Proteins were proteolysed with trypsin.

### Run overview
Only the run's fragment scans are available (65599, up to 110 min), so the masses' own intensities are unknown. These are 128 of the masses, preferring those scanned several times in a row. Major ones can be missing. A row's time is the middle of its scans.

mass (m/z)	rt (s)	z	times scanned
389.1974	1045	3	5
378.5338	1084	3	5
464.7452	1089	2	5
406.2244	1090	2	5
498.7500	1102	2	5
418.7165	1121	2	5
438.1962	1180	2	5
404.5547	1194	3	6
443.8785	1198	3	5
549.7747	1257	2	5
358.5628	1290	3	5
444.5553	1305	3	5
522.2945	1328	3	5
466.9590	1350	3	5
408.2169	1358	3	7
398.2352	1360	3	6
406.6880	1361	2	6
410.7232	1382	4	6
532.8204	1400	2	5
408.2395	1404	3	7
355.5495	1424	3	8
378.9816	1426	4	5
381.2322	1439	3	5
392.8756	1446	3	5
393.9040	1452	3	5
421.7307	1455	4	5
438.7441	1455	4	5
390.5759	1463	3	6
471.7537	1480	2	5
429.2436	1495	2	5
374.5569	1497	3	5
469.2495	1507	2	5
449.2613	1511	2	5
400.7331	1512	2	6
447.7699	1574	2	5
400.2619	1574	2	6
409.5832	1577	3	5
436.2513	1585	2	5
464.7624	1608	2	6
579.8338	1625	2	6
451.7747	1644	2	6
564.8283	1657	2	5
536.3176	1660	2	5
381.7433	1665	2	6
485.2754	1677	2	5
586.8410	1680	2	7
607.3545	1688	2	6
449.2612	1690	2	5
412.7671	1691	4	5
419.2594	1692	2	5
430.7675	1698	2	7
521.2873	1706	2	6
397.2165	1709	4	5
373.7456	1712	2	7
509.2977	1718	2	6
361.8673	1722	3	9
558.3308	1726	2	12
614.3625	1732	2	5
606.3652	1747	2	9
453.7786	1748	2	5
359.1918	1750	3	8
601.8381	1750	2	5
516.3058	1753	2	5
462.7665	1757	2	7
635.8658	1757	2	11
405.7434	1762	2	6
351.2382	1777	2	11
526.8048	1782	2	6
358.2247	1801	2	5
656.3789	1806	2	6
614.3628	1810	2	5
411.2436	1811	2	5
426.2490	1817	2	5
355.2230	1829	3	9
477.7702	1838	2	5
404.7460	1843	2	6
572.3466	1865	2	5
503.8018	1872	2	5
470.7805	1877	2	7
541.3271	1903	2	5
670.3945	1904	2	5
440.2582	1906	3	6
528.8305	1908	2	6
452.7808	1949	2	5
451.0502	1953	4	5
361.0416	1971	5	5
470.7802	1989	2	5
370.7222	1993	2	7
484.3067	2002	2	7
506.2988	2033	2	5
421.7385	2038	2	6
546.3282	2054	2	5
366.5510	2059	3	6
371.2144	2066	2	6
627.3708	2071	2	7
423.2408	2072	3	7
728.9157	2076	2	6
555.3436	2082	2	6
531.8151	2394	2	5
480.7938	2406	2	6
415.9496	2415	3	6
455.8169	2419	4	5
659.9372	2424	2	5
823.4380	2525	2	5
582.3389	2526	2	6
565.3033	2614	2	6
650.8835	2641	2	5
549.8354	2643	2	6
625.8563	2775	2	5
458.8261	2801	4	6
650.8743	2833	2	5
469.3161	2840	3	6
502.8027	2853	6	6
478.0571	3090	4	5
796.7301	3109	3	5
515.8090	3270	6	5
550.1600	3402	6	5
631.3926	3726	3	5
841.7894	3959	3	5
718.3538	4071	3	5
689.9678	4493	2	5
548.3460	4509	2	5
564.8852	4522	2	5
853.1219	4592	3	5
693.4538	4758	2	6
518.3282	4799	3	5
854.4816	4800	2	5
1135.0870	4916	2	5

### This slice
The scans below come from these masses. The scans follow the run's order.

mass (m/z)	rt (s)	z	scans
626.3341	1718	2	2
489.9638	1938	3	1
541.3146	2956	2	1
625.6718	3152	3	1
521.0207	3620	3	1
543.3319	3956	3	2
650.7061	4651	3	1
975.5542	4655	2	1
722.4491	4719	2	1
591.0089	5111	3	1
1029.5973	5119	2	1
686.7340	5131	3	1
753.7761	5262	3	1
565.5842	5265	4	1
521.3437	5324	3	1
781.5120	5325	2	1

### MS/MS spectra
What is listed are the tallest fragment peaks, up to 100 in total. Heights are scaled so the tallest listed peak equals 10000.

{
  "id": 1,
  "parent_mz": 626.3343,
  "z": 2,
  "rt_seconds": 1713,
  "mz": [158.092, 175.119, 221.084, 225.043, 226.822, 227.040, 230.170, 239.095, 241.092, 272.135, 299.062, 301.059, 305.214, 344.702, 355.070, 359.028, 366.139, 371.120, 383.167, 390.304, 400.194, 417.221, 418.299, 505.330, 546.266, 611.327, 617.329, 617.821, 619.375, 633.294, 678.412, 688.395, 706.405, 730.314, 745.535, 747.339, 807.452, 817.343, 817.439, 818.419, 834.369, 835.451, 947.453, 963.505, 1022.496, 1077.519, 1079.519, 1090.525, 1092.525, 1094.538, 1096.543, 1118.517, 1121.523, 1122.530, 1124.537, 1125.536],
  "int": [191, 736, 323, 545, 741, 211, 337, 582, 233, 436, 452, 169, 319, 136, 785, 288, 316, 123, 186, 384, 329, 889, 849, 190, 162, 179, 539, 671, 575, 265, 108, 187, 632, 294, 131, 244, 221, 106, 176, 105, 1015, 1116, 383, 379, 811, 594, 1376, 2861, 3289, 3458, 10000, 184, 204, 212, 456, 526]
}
Best match: (+304.21)-LSNSEQNR (0.99)
Explained peaks: 835.45 b5 | 834.37 y7 | 417.22 y3 | 418.30 b1 | 175.12 y1 | 617.82 precursor-17^2 | 706.41 b4 | 619.38 b3 | 617.33 precursor-18^2 | 272.14 y2-17 | 390.30 a1 | 963.51 b6 | 400.19 y3-17 | 305.21 cleaved tag | 730.31 y6-17 | 633.29 y5 | 747.34 y6 | 807.45 a5 | 158.09 y1-17 | 505.33 b2 | 688.40 b4-18 | 817.44 b5-18 | 546.27 y4 | 678.41 a4 | 817.34 y7-17 | 818.42 b5-17

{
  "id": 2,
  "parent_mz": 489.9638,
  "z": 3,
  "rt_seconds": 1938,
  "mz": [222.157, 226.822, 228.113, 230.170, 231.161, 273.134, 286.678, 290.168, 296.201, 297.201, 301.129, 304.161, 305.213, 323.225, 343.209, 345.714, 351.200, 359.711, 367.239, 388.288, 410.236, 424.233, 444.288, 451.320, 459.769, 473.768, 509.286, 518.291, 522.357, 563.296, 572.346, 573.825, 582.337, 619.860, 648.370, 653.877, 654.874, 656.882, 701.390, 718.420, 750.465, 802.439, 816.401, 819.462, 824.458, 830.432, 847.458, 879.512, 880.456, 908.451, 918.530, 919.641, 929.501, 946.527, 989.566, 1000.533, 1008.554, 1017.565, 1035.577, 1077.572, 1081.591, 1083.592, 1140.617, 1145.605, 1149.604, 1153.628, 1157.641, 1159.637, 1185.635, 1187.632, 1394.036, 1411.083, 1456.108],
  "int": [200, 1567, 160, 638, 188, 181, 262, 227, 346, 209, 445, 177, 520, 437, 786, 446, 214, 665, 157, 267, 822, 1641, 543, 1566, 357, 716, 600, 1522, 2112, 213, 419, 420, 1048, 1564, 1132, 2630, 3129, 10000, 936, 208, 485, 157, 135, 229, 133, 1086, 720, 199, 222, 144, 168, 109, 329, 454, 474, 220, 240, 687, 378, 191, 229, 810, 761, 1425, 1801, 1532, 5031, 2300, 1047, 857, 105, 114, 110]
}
Best match: (+304.21)-RQEEVAK(+304.21) (0.98)
Explained peaks: 522.36 y2 | 424.23 b4^2 | 451.32 y1 | 830.43 b4-17 | 701.39 b3-17 | 847.46 b4 | 473.77 b5^2 | 1017.57 b6 | 359.71 b3^2 | 509.29 b6^2 | 305.21 cleaved tag | 750.47 y4 | 989.57 y6-18 | 946.53 b5 | 572.35 b2-17 | 929.50 b5-17 | 286.68 b2-17^2 | 819.46 a4 | 1000.53 b6-17 | 351.20 b3-17^2 | 718.42 b3 | 879.51 y5 | 231.16 b1^2 | 918.53 a5

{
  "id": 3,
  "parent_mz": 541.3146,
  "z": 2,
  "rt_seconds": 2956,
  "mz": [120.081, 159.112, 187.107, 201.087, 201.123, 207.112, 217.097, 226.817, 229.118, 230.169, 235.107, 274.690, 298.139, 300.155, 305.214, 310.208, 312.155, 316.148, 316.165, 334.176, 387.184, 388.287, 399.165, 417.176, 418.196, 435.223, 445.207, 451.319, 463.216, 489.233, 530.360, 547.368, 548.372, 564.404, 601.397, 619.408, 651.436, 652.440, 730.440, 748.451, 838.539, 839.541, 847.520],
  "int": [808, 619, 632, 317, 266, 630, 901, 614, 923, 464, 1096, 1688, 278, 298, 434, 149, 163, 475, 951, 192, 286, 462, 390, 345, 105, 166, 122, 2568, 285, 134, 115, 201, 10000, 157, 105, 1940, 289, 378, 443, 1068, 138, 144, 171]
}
Best match: FSVEAPK(+304.21) (0.99)
Explained peaks: 548.37 y2 | 451.32 y1 | 619.41 y3 | 235.11 b2 | 748.45 y4 | 316.17 b3-18 | 229.12 VE internal | 217.10 b2-18 | 120.08 imm(F) | 187.11 SV internal | 207.11 a2 | 159.11 SV-28 internal | 316.15 SVE internal | 730.44 y4-18 | 305.21 cleaved tag | 201.09 EA internal | 300.16 VEA internal | 387.18 SVEA internal | 463.22 b4 | 298.14 EAP internal | 201.12 VE-28 internal | 334.18 b3 | 847.52 y5 | 435.22 a4 | 445.21 b4-18 | 530.36 y2-18 | 601.40 y3-18

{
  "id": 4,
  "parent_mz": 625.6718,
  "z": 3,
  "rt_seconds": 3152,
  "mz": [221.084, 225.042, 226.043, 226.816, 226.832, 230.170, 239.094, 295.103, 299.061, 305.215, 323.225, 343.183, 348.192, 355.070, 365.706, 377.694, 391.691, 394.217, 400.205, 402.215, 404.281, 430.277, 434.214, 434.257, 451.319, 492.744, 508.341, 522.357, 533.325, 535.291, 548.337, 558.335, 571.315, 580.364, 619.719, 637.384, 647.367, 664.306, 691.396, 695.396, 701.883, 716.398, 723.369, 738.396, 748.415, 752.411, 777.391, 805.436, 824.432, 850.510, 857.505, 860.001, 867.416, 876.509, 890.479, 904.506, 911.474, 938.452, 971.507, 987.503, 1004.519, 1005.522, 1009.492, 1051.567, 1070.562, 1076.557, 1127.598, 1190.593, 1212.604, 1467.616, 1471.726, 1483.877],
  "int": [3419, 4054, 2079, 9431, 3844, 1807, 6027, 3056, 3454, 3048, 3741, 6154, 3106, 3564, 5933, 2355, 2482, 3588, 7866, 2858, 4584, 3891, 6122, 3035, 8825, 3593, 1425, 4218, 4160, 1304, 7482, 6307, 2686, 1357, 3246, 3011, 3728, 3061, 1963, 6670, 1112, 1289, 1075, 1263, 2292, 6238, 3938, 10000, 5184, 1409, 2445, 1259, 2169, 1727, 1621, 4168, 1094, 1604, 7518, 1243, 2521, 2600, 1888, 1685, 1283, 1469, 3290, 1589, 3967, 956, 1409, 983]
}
Best match: (+304.21)-VENTGVFEHQGVVR (0.99)
Explained peaks: 805.44 b5 | 971.51 y8 | 695.40 y6 | 558.34 y5 | 824.43 y7 | 404.28 b1 | 904.51 b6 | 533.33 b2 | 430.28 y4 | 647.37 b3 | 1127.60 y10 | 305.22 cleaved tag | 748.42 b4 | 876.51 a6 | 1051.57 b7 | 1471.73 y13 | 1070.56 y9 | 723.37 b10^2
Likely co-fragmented peptide: (+304.21)-SGVM(+15.99)DGAALDDAK(+304.21) [z=3] - 451.32 y1 | 522.36 y2 | 548.34 b3 | 637.38 y3 | 752.41 y4 | 867.42 b6 | 938.45 b7 | 1009.49 b8

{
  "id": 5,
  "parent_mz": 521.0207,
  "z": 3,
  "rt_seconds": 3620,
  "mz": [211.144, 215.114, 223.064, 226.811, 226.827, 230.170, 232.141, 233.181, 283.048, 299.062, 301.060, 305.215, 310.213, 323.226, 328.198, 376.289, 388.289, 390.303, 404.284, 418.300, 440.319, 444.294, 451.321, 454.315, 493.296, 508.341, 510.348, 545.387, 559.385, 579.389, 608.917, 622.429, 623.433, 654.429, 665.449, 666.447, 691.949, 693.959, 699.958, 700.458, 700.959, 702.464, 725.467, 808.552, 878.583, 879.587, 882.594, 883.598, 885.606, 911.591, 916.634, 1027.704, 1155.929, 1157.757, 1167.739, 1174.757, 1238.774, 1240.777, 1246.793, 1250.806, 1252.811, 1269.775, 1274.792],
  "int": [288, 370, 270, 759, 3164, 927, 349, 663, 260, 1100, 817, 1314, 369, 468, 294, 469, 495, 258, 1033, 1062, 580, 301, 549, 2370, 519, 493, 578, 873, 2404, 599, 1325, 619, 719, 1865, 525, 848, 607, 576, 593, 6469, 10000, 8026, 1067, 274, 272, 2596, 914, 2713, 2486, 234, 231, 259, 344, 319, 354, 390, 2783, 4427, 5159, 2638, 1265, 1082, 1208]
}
Best match: (+304.21)-VK(+304.21)APIVIGR (0.99)
Explained peaks: 559.39 b5^2 | 454.32 b3^2 | 654.43 y6 | 608.92 b6^2 | 305.22 cleaved tag | 725.47 y7 | 404.28 b1 | 579.39 y8^2 | 376.29 a1 | 215.11 y2-17 | 232.14 y2 | 1157.76 y8 | 444.29 y4 | 328.20 y3-17

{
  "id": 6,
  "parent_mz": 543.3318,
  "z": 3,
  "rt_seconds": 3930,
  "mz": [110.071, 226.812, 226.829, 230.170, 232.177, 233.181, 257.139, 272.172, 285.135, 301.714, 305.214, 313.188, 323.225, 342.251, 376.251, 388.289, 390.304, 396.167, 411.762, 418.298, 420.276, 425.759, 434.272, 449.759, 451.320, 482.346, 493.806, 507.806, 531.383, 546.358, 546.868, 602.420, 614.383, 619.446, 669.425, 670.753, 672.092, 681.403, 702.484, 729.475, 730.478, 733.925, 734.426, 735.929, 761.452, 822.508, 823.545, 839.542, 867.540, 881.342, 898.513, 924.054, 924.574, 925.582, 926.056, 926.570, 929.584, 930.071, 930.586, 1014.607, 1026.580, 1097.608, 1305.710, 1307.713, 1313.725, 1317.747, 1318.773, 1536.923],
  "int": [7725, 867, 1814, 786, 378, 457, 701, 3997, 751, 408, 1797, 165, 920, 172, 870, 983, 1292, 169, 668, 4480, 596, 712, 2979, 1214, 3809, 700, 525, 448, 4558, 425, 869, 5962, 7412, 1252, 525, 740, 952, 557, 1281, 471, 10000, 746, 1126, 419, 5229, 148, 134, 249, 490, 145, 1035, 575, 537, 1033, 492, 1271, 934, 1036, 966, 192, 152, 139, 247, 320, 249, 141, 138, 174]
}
Best match: (+304.21)-ILAQHFYK(+304.21) (0.99)
Explained peaks: 730.48 b4 | 110.07 imm(H) | 614.38 y2 | 602.42 b3 | 761.45 y3 | 531.38 b2 | 418.30 b1 | 451.32 y1 | 434.27 b5^2 | 305.21 cleaved tag | 390.30 a1 | 702.48 a4 | 449.76 y4^2 | 898.51 y4 | 285.14 HF internal | 425.76 b5-17^2 | 257.14 HF-28 internal | 867.54 b5 | 507.81 b6^2 | 839.54 a5 | 1014.61 b6 | 313.19 LAQ internal | 1097.61 y6

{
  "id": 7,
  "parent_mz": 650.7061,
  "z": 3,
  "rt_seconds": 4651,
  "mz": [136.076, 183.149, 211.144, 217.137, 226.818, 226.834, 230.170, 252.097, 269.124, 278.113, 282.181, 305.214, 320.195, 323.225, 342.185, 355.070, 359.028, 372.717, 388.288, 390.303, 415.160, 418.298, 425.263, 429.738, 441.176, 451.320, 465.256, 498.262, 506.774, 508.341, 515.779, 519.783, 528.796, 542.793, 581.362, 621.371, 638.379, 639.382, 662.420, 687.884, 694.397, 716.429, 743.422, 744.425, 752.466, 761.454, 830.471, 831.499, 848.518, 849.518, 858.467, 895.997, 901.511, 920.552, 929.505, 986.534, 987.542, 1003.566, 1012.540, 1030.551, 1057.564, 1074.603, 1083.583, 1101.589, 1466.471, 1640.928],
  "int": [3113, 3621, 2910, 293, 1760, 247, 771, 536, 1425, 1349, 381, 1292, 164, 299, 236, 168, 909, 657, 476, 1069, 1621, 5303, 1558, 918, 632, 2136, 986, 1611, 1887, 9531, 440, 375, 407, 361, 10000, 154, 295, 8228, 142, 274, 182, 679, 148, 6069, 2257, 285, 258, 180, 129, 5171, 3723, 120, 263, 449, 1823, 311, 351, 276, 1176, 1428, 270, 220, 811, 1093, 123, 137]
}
Best match: (+304.21)-IYYNATAPLMGK(+304.21) (0.99)
Explained peaks: 581.36 b2 | 508.34 y2 | 639.38 y3 | 744.43 b3 | 418.30 b1 | 849.52 y5 | 858.47 b4 | 183.15 PL-28 internal | 136.08 imm(Y) | 211.14 PL internal | 752.47 y4 | 451.32 y1 | 929.51 b5 | 425.26 y5^2 | 1030.55 b6 | 278.11 YN internal | 305.21 cleaved tag | 1012.54 b6-18 | 1101.59 b7 | 390.30 a1 | 1083.58 b7-18 | 716.43 a3 | 441.18 YYN internal | 920.55 y6 | 282.18 APL internal | 901.51 a5 | 830.47 a4 | 342.19 PLM internal | 320.20 y3^2 | 621.37 y3-18

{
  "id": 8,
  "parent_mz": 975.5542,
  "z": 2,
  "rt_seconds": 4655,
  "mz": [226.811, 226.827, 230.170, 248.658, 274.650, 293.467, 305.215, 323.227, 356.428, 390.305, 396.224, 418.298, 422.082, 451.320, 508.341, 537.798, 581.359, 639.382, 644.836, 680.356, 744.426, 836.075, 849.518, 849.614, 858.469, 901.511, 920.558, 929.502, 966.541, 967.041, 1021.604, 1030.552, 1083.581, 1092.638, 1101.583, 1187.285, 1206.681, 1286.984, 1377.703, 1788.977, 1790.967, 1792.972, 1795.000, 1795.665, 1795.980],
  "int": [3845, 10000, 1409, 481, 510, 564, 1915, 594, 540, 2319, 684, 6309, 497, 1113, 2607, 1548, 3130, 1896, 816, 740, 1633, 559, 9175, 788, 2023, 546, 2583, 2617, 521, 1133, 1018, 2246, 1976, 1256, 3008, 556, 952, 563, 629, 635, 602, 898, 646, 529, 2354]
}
Same neutral mass as scan 7, in a different charge state and at about the same time. Shared peaks include that scan's b5, b6, b7, y1, y2, y3, y5 and y6.
Best match: (+304.21)-IYYNATAPLMGK(+304.21) (0.99)
Explained peaks: 849.52 y5 | 418.30 b1 | 581.36 b2 | 1101.58 b7 | 929.50 b5 | 508.34 y2 | 920.56 y6 | 390.31 a1 | 1030.55 b6 | 858.47 b4 | 1083.58 b7-18 | 305.22 cleaved tag | 639.38 y3 | 744.43 b3 | 1092.64 y8 | 967.04 precursor-17^2 | 451.32 y1 | 1021.60 y7 | 1206.68 y9 | 901.51 a5 | 966.54 precursor-18^2

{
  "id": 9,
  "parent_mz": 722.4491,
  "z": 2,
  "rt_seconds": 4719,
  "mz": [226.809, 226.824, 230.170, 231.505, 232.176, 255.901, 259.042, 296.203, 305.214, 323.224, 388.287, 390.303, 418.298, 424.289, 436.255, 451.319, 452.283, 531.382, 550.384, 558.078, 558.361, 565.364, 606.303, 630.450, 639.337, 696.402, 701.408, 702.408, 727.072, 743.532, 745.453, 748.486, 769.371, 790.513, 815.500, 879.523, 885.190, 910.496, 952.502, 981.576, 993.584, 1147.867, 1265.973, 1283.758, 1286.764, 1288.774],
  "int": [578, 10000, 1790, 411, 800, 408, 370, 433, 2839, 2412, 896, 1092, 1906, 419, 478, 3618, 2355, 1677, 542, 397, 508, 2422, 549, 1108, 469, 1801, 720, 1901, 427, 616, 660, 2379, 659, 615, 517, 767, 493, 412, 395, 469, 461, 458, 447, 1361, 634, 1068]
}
Best match: (+304.21)-FIMPTVK(+304.21) (0.95)
Explained peaks: 451.32 y1 | 305.21 cleaved tag | 565.36 b2 | 748.49 y4 | 452.28 b1 | 696.40 b3 | 879.52 y5 | 550.38 y2 | 993.58 b6 | 424.29 a1

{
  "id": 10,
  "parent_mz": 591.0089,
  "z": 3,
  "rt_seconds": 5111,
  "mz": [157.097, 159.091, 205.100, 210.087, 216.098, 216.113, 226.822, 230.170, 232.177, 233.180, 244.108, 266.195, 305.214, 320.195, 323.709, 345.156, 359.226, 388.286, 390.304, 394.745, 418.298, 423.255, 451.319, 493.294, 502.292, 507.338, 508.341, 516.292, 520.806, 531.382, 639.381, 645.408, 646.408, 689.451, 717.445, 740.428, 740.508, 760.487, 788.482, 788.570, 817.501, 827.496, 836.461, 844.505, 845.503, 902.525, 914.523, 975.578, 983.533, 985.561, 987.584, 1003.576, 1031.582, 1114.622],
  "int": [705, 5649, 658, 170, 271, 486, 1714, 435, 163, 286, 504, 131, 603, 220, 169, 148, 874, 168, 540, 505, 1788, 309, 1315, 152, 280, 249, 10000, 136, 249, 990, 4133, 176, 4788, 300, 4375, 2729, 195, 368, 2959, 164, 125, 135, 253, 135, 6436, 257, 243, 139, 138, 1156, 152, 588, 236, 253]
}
Best match: (+304.21)-LLDAAGWTMGK(+304.21) (0.99)
Explained peaks: 508.34 y2 | 845.50 b6 | 159.09 imm(W) | 646.41 b3 | 717.45 b4 | 639.38 y3 | 788.48 b5 | 740.43 y4 | 418.30 b1 | 451.32 y1 | 531.38 b2 | 305.21 cleaved tag | 390.30 a1 | 244.11 GW internal | 216.11 GW-28 internal | 760.49 a5 | 689.45 a4 | 1114.62 b8-18 | 1031.58 b7 | 320.20 y3^2 | 345.16 GWT internal | 983.53 y6 | 827.50 b6-18

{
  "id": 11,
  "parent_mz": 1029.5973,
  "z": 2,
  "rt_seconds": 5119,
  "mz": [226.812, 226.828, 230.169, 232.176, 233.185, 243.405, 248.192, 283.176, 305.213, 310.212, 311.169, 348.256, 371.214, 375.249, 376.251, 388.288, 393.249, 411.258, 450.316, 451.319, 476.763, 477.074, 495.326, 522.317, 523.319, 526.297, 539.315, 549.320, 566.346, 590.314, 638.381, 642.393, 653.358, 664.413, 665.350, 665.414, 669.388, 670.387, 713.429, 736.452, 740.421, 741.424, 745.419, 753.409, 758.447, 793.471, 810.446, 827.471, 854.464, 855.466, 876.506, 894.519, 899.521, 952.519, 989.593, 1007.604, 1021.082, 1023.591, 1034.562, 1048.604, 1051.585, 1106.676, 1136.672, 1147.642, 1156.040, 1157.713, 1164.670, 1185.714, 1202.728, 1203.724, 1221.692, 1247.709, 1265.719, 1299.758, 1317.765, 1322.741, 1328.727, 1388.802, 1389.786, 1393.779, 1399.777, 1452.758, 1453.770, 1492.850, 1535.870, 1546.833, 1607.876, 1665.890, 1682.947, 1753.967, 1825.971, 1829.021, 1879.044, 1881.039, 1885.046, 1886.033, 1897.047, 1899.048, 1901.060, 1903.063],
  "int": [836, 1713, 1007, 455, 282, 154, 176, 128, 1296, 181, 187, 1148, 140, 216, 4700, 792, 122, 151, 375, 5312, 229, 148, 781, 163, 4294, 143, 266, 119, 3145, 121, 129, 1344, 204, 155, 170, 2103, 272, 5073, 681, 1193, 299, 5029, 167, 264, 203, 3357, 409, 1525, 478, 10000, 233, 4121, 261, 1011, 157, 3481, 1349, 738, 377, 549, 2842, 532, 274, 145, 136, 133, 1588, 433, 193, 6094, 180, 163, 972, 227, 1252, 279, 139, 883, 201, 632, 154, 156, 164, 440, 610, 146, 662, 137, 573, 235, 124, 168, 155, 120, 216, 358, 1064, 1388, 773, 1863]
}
Best match: (+304.21)-AFFANPVLTGAVDK(+304.21) (0.99)
Explained peaks: 855.47 b5 | 1203.72 y9 | 451.32 y1 | 670.39 b3 | 741.42 b4 | 376.25 b1 | 523.32 b2 | 894.52 y6 | 1007.60 y7 | 793.47 y5 | 566.35 y2 | 1051.59 b7 | 665.41 y3 | 1164.67 b8 | 827.47 a5 | 1021.08 precursor-17^2 | 642.39 a3 | 305.21 cleaved tag | 1317.77 y10 | 736.45 y4 | 348.26 a1 | 952.52 b6 | 1265.72 b9 | 1388.80 y11 | 495.33 a2 | 1023.59 a7 | 713.43 a4 | 1607.88 b13 | 1393.78 b11 | 1535.87 y12 | 1682.95 y13 | 1106.68 y8 | 1492.85 b12 | 1185.71 y9-18 | 1034.56 b7-17 | 1322.74 b10 | 1136.67 a8 | 539.32 PVLTGA internal | 876.51 y6-18 | 1299.76 y10-18 | 311.17 NPV internal | 310.21 PVL internal | 1247.71 b9-18 | 989.59 y7-18 | 411.26 PVLT internal | 1147.64 b8-17 | 549.32 y2-17

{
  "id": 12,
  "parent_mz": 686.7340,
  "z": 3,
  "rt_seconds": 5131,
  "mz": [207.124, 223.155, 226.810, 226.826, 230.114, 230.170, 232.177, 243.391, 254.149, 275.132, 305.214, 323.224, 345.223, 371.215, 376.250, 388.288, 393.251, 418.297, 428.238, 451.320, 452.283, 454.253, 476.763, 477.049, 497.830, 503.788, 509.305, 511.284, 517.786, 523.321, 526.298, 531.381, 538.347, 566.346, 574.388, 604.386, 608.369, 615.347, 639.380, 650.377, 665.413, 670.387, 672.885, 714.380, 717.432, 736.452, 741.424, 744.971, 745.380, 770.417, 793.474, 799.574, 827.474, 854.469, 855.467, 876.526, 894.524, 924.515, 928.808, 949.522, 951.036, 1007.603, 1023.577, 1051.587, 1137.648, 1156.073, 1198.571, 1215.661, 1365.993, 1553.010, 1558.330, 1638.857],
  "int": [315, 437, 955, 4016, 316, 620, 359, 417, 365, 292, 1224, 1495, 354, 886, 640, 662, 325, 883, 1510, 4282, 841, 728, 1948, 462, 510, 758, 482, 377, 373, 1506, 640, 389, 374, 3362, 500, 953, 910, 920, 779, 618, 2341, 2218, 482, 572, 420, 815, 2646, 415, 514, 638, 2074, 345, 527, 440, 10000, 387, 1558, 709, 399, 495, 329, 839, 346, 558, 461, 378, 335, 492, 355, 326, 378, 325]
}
The same neutral mass as scan 11, at another charge and at about the same time. The peaks in common include that scan's b7, y1, y2, y3, y4, y5, y6 and y7.
Best match: (+304.21)-AFFANPVLTGAVDK(+304.21) (0.99)
Explained peaks: 855.47 b5 | 451.32 y1 | 566.35 y2 | 741.42 b4 | 665.41 y3 | 670.39 b3 | 793.47 y5 | 894.52 y6 | 523.32 b2 | 305.21 cleaved tag | 1007.60 y7 | 736.45 y4 | 376.25 b1 | 650.38 y10-18^2 | 1051.59 b7 | 827.47 a5 | 230.11 TGA internal

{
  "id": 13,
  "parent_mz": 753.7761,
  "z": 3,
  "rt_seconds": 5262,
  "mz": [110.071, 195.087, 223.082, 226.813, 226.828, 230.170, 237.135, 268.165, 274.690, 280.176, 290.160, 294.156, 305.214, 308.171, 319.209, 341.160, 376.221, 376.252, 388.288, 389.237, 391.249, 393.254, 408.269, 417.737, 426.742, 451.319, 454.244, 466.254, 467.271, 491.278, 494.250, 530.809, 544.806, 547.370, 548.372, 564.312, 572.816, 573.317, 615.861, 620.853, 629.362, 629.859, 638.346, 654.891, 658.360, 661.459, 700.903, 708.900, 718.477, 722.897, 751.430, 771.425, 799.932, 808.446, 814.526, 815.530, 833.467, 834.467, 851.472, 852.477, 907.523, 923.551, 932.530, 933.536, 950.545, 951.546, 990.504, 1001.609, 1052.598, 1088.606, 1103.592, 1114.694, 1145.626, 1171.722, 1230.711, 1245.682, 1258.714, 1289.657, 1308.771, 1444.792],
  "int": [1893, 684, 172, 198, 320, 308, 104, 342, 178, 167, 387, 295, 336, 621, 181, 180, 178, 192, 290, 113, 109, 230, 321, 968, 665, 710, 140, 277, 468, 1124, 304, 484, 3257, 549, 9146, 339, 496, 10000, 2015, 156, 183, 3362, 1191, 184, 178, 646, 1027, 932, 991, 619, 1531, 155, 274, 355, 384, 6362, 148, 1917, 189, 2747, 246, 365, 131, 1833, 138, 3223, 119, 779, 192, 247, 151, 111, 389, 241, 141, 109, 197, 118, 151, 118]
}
Best match: (+304.21)-ADFLTVHGLWPGLPK(+304.21) (0.99)
Explained peaks: 573.32 b8^2 | 548.37 y2 | 815.53 y5 | 629.86 b9^2 | 544.81 b7^2 | 951.55 b6 | 852.48 b5 | 834.47 b5-18 | 110.07 imm(H) | 933.54 b6-18 | 751.43 b4 | 638.35 b3 | 491.28 b2 | 718.48 y4 | 1001.61 y6 | 451.32 y1 | 195.09 HG internal | 661.46 y3 | 308.17 HGL internal | 722.90 b10^2 | 1145.63 b8 | 923.55 a6 | 268.17 PGL internal | 564.31 b8-18^2 | 305.21 cleaved tag | 408.27 y5^2 | 494.25 HGLW internal | 294.16 VHG internal | 799.93 b12^2 | 1088.61 b7 | 1171.72 y8 | 1258.71 b9 | 376.25 b1 | 654.89 y9^2 | 341.16 WPG internal | 274.69 y2^2 | 620.85 b9-18^2 | 771.43 b11^2 | 1308.77 y9 | 1230.71 a9 | 454.24 GLWP internal | 1444.79 b10 | 1114.69 y7 | 237.14 VH internal

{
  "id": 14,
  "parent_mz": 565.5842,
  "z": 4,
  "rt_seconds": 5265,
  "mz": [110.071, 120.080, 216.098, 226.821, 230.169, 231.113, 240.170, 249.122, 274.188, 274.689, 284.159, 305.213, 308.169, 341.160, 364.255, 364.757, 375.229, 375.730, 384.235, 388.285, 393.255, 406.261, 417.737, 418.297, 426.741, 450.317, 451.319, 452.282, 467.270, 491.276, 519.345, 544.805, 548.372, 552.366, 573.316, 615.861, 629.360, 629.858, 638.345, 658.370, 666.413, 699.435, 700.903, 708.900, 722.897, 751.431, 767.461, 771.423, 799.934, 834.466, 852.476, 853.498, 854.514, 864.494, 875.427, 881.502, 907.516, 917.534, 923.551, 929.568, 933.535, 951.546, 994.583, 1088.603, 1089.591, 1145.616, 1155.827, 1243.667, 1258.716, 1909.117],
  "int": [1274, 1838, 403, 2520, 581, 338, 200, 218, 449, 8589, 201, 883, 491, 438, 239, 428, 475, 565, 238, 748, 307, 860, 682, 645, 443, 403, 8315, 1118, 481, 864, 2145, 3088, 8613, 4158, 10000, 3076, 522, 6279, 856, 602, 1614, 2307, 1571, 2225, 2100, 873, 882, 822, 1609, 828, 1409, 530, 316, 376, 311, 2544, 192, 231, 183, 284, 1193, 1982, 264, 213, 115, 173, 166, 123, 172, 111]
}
Same neutral mass as scan 13, at another charge and at about the same time. Recurring here: scan 13's b9, b9^2, b10^2, b11^2, b12^2, y1, y2 and y2^2.
Best match: (+304.21)-ADFLTVHGLWPGLPK(+304.21) (0.99)
Explained peaks: 573.32 b8^2 | 548.37 y2 | 274.69 y2^2 | 451.32 y1 | 629.86 b9^2 | 544.81 b7^2 | 722.90 b10^2 | 951.55 b6 | 120.08 imm(F) | 799.93 b12^2 | 852.48 b5 | 110.07 imm(H) | 933.54 b6-18 | 305.21 cleaved tag | 751.43 b4 | 491.28 b2 | 638.35 b3 | 834.47 b5-18 | 771.42 b11^2 | 308.17 HGL internal | 341.16 WPG internal | 1088.60 b7 | 923.55 a6 | 1145.62 b8 | 1258.72 b9

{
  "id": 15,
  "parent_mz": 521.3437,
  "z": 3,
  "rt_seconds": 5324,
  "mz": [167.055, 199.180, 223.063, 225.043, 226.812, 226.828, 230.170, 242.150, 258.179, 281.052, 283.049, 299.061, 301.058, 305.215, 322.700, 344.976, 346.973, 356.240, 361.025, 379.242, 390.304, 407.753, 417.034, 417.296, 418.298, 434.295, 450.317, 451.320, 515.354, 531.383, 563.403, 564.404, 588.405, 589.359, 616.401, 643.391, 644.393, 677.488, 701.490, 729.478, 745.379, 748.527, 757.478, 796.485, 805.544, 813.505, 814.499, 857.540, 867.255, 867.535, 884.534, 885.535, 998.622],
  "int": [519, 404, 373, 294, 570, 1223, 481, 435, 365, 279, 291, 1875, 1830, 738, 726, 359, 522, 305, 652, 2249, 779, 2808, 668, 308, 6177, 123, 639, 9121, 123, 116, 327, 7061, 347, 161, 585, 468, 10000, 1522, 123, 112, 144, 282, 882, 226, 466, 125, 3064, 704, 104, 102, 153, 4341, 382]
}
Best match: (+304.21)-LPELGALLK(+304.21) (0.99)
Explained peaks: 644.39 b3 | 451.32 y1 | 564.40 y2 | 418.30 b1 | 885.54 b6 | 814.50 b5 | 677.49 y3 | 757.48 b4 | 390.30 a1 | 305.22 cleaved tag | 857.54 a6 | 616.40 a3 | 805.54 y5 | 242.15 LGA internal | 998.62 b7 | 748.53 y4 | 796.49 b5-18 | 515.35 b2 | 434.30 y1-17 | 729.48 a4

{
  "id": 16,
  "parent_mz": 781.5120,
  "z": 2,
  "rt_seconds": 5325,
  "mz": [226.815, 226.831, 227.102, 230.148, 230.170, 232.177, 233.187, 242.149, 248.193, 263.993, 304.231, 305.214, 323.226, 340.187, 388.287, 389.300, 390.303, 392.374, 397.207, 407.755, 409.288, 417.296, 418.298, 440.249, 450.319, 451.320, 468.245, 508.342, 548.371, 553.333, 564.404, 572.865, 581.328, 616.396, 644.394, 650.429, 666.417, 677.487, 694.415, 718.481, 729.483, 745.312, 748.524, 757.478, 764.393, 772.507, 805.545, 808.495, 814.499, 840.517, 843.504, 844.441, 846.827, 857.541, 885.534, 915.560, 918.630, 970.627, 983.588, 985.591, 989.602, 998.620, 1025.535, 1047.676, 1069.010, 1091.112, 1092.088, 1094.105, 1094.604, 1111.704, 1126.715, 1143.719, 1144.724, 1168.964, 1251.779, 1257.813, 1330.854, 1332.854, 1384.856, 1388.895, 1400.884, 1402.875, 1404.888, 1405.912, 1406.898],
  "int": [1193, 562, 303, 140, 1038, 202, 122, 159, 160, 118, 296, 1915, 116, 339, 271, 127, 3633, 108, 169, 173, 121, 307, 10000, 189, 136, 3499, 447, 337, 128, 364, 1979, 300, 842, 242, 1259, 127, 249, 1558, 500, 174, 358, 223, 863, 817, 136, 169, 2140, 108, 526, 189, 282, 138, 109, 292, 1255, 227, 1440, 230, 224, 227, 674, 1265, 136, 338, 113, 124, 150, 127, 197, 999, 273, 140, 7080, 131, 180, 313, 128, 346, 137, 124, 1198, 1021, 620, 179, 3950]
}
Same neutral mass as scan 15, in a different charge state and at about the same time. Recurring here: that scan's b5, b6, b7, y1, y2, y3, y4 and y5.
Best match: (+304.21)-LPELGALLK(+304.21) (0.99)
Explained peaks: 418.30 b1 | 1144.72 y8 | 390.30 a1 | 451.32 y1 | 805.55 y5 | 564.40 y2 | 305.21 cleaved tag | 677.49 y3 | 918.63 y6 | 998.62 b7 | 644.39 b3 | 885.53 b6 | 1111.70 b8 | 748.52 y4 | 581.33 PELGAL internal | 757.48 b4 | 814.50 b5 | 468.25 PELGA internal | 729.48 a4 | 340.19 PEL internal | 1047.68 y7 | 227.10 PE internal | 572.87 y8^2 | 857.54 a6 | 1126.72 y8-18 | 616.40 a3 | 970.63 a7 | 772.51 precursor-18^2 | 397.21 PELG internal | 242.15 LGA internal

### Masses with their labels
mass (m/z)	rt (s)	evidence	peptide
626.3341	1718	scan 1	(+304.21)-LSNSEQNR
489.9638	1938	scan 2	(+304.21)-RQEEVAK(+304.21)
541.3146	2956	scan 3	FSVEAPK(+304.21)
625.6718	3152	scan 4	(+304.21)-VENTGVFEHQGVVR
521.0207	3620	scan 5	(+304.21)-VK(+304.21)APIVIGR
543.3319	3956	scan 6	(+304.21)-ILAQHFYK(+304.21)
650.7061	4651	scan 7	(+304.21)-IYYNATAPLMGK(+304.21)
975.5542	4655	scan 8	(+304.21)-IYYNATAPLMGK(+304.21)
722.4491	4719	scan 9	(+304.21)-FIMPTVK(+304.21)
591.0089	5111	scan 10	(+304.21)-LLDAAGWTMGK(+304.21)
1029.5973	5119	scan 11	(+304.21)-AFFANPVLTGAVDK(+304.21)
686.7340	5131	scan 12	(+304.21)-AFFANPVLTGAVDK(+304.21)
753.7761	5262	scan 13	(+304.21)-ADFLTVHGLWPGLPK(+304.21)
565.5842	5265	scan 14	(+304.21)-ADFLTVHGLWPGLPK(+304.21)
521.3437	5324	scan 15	(+304.21)-LPELGALLK(+304.21)
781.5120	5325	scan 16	(+304.21)-LPELGALLK(+304.21)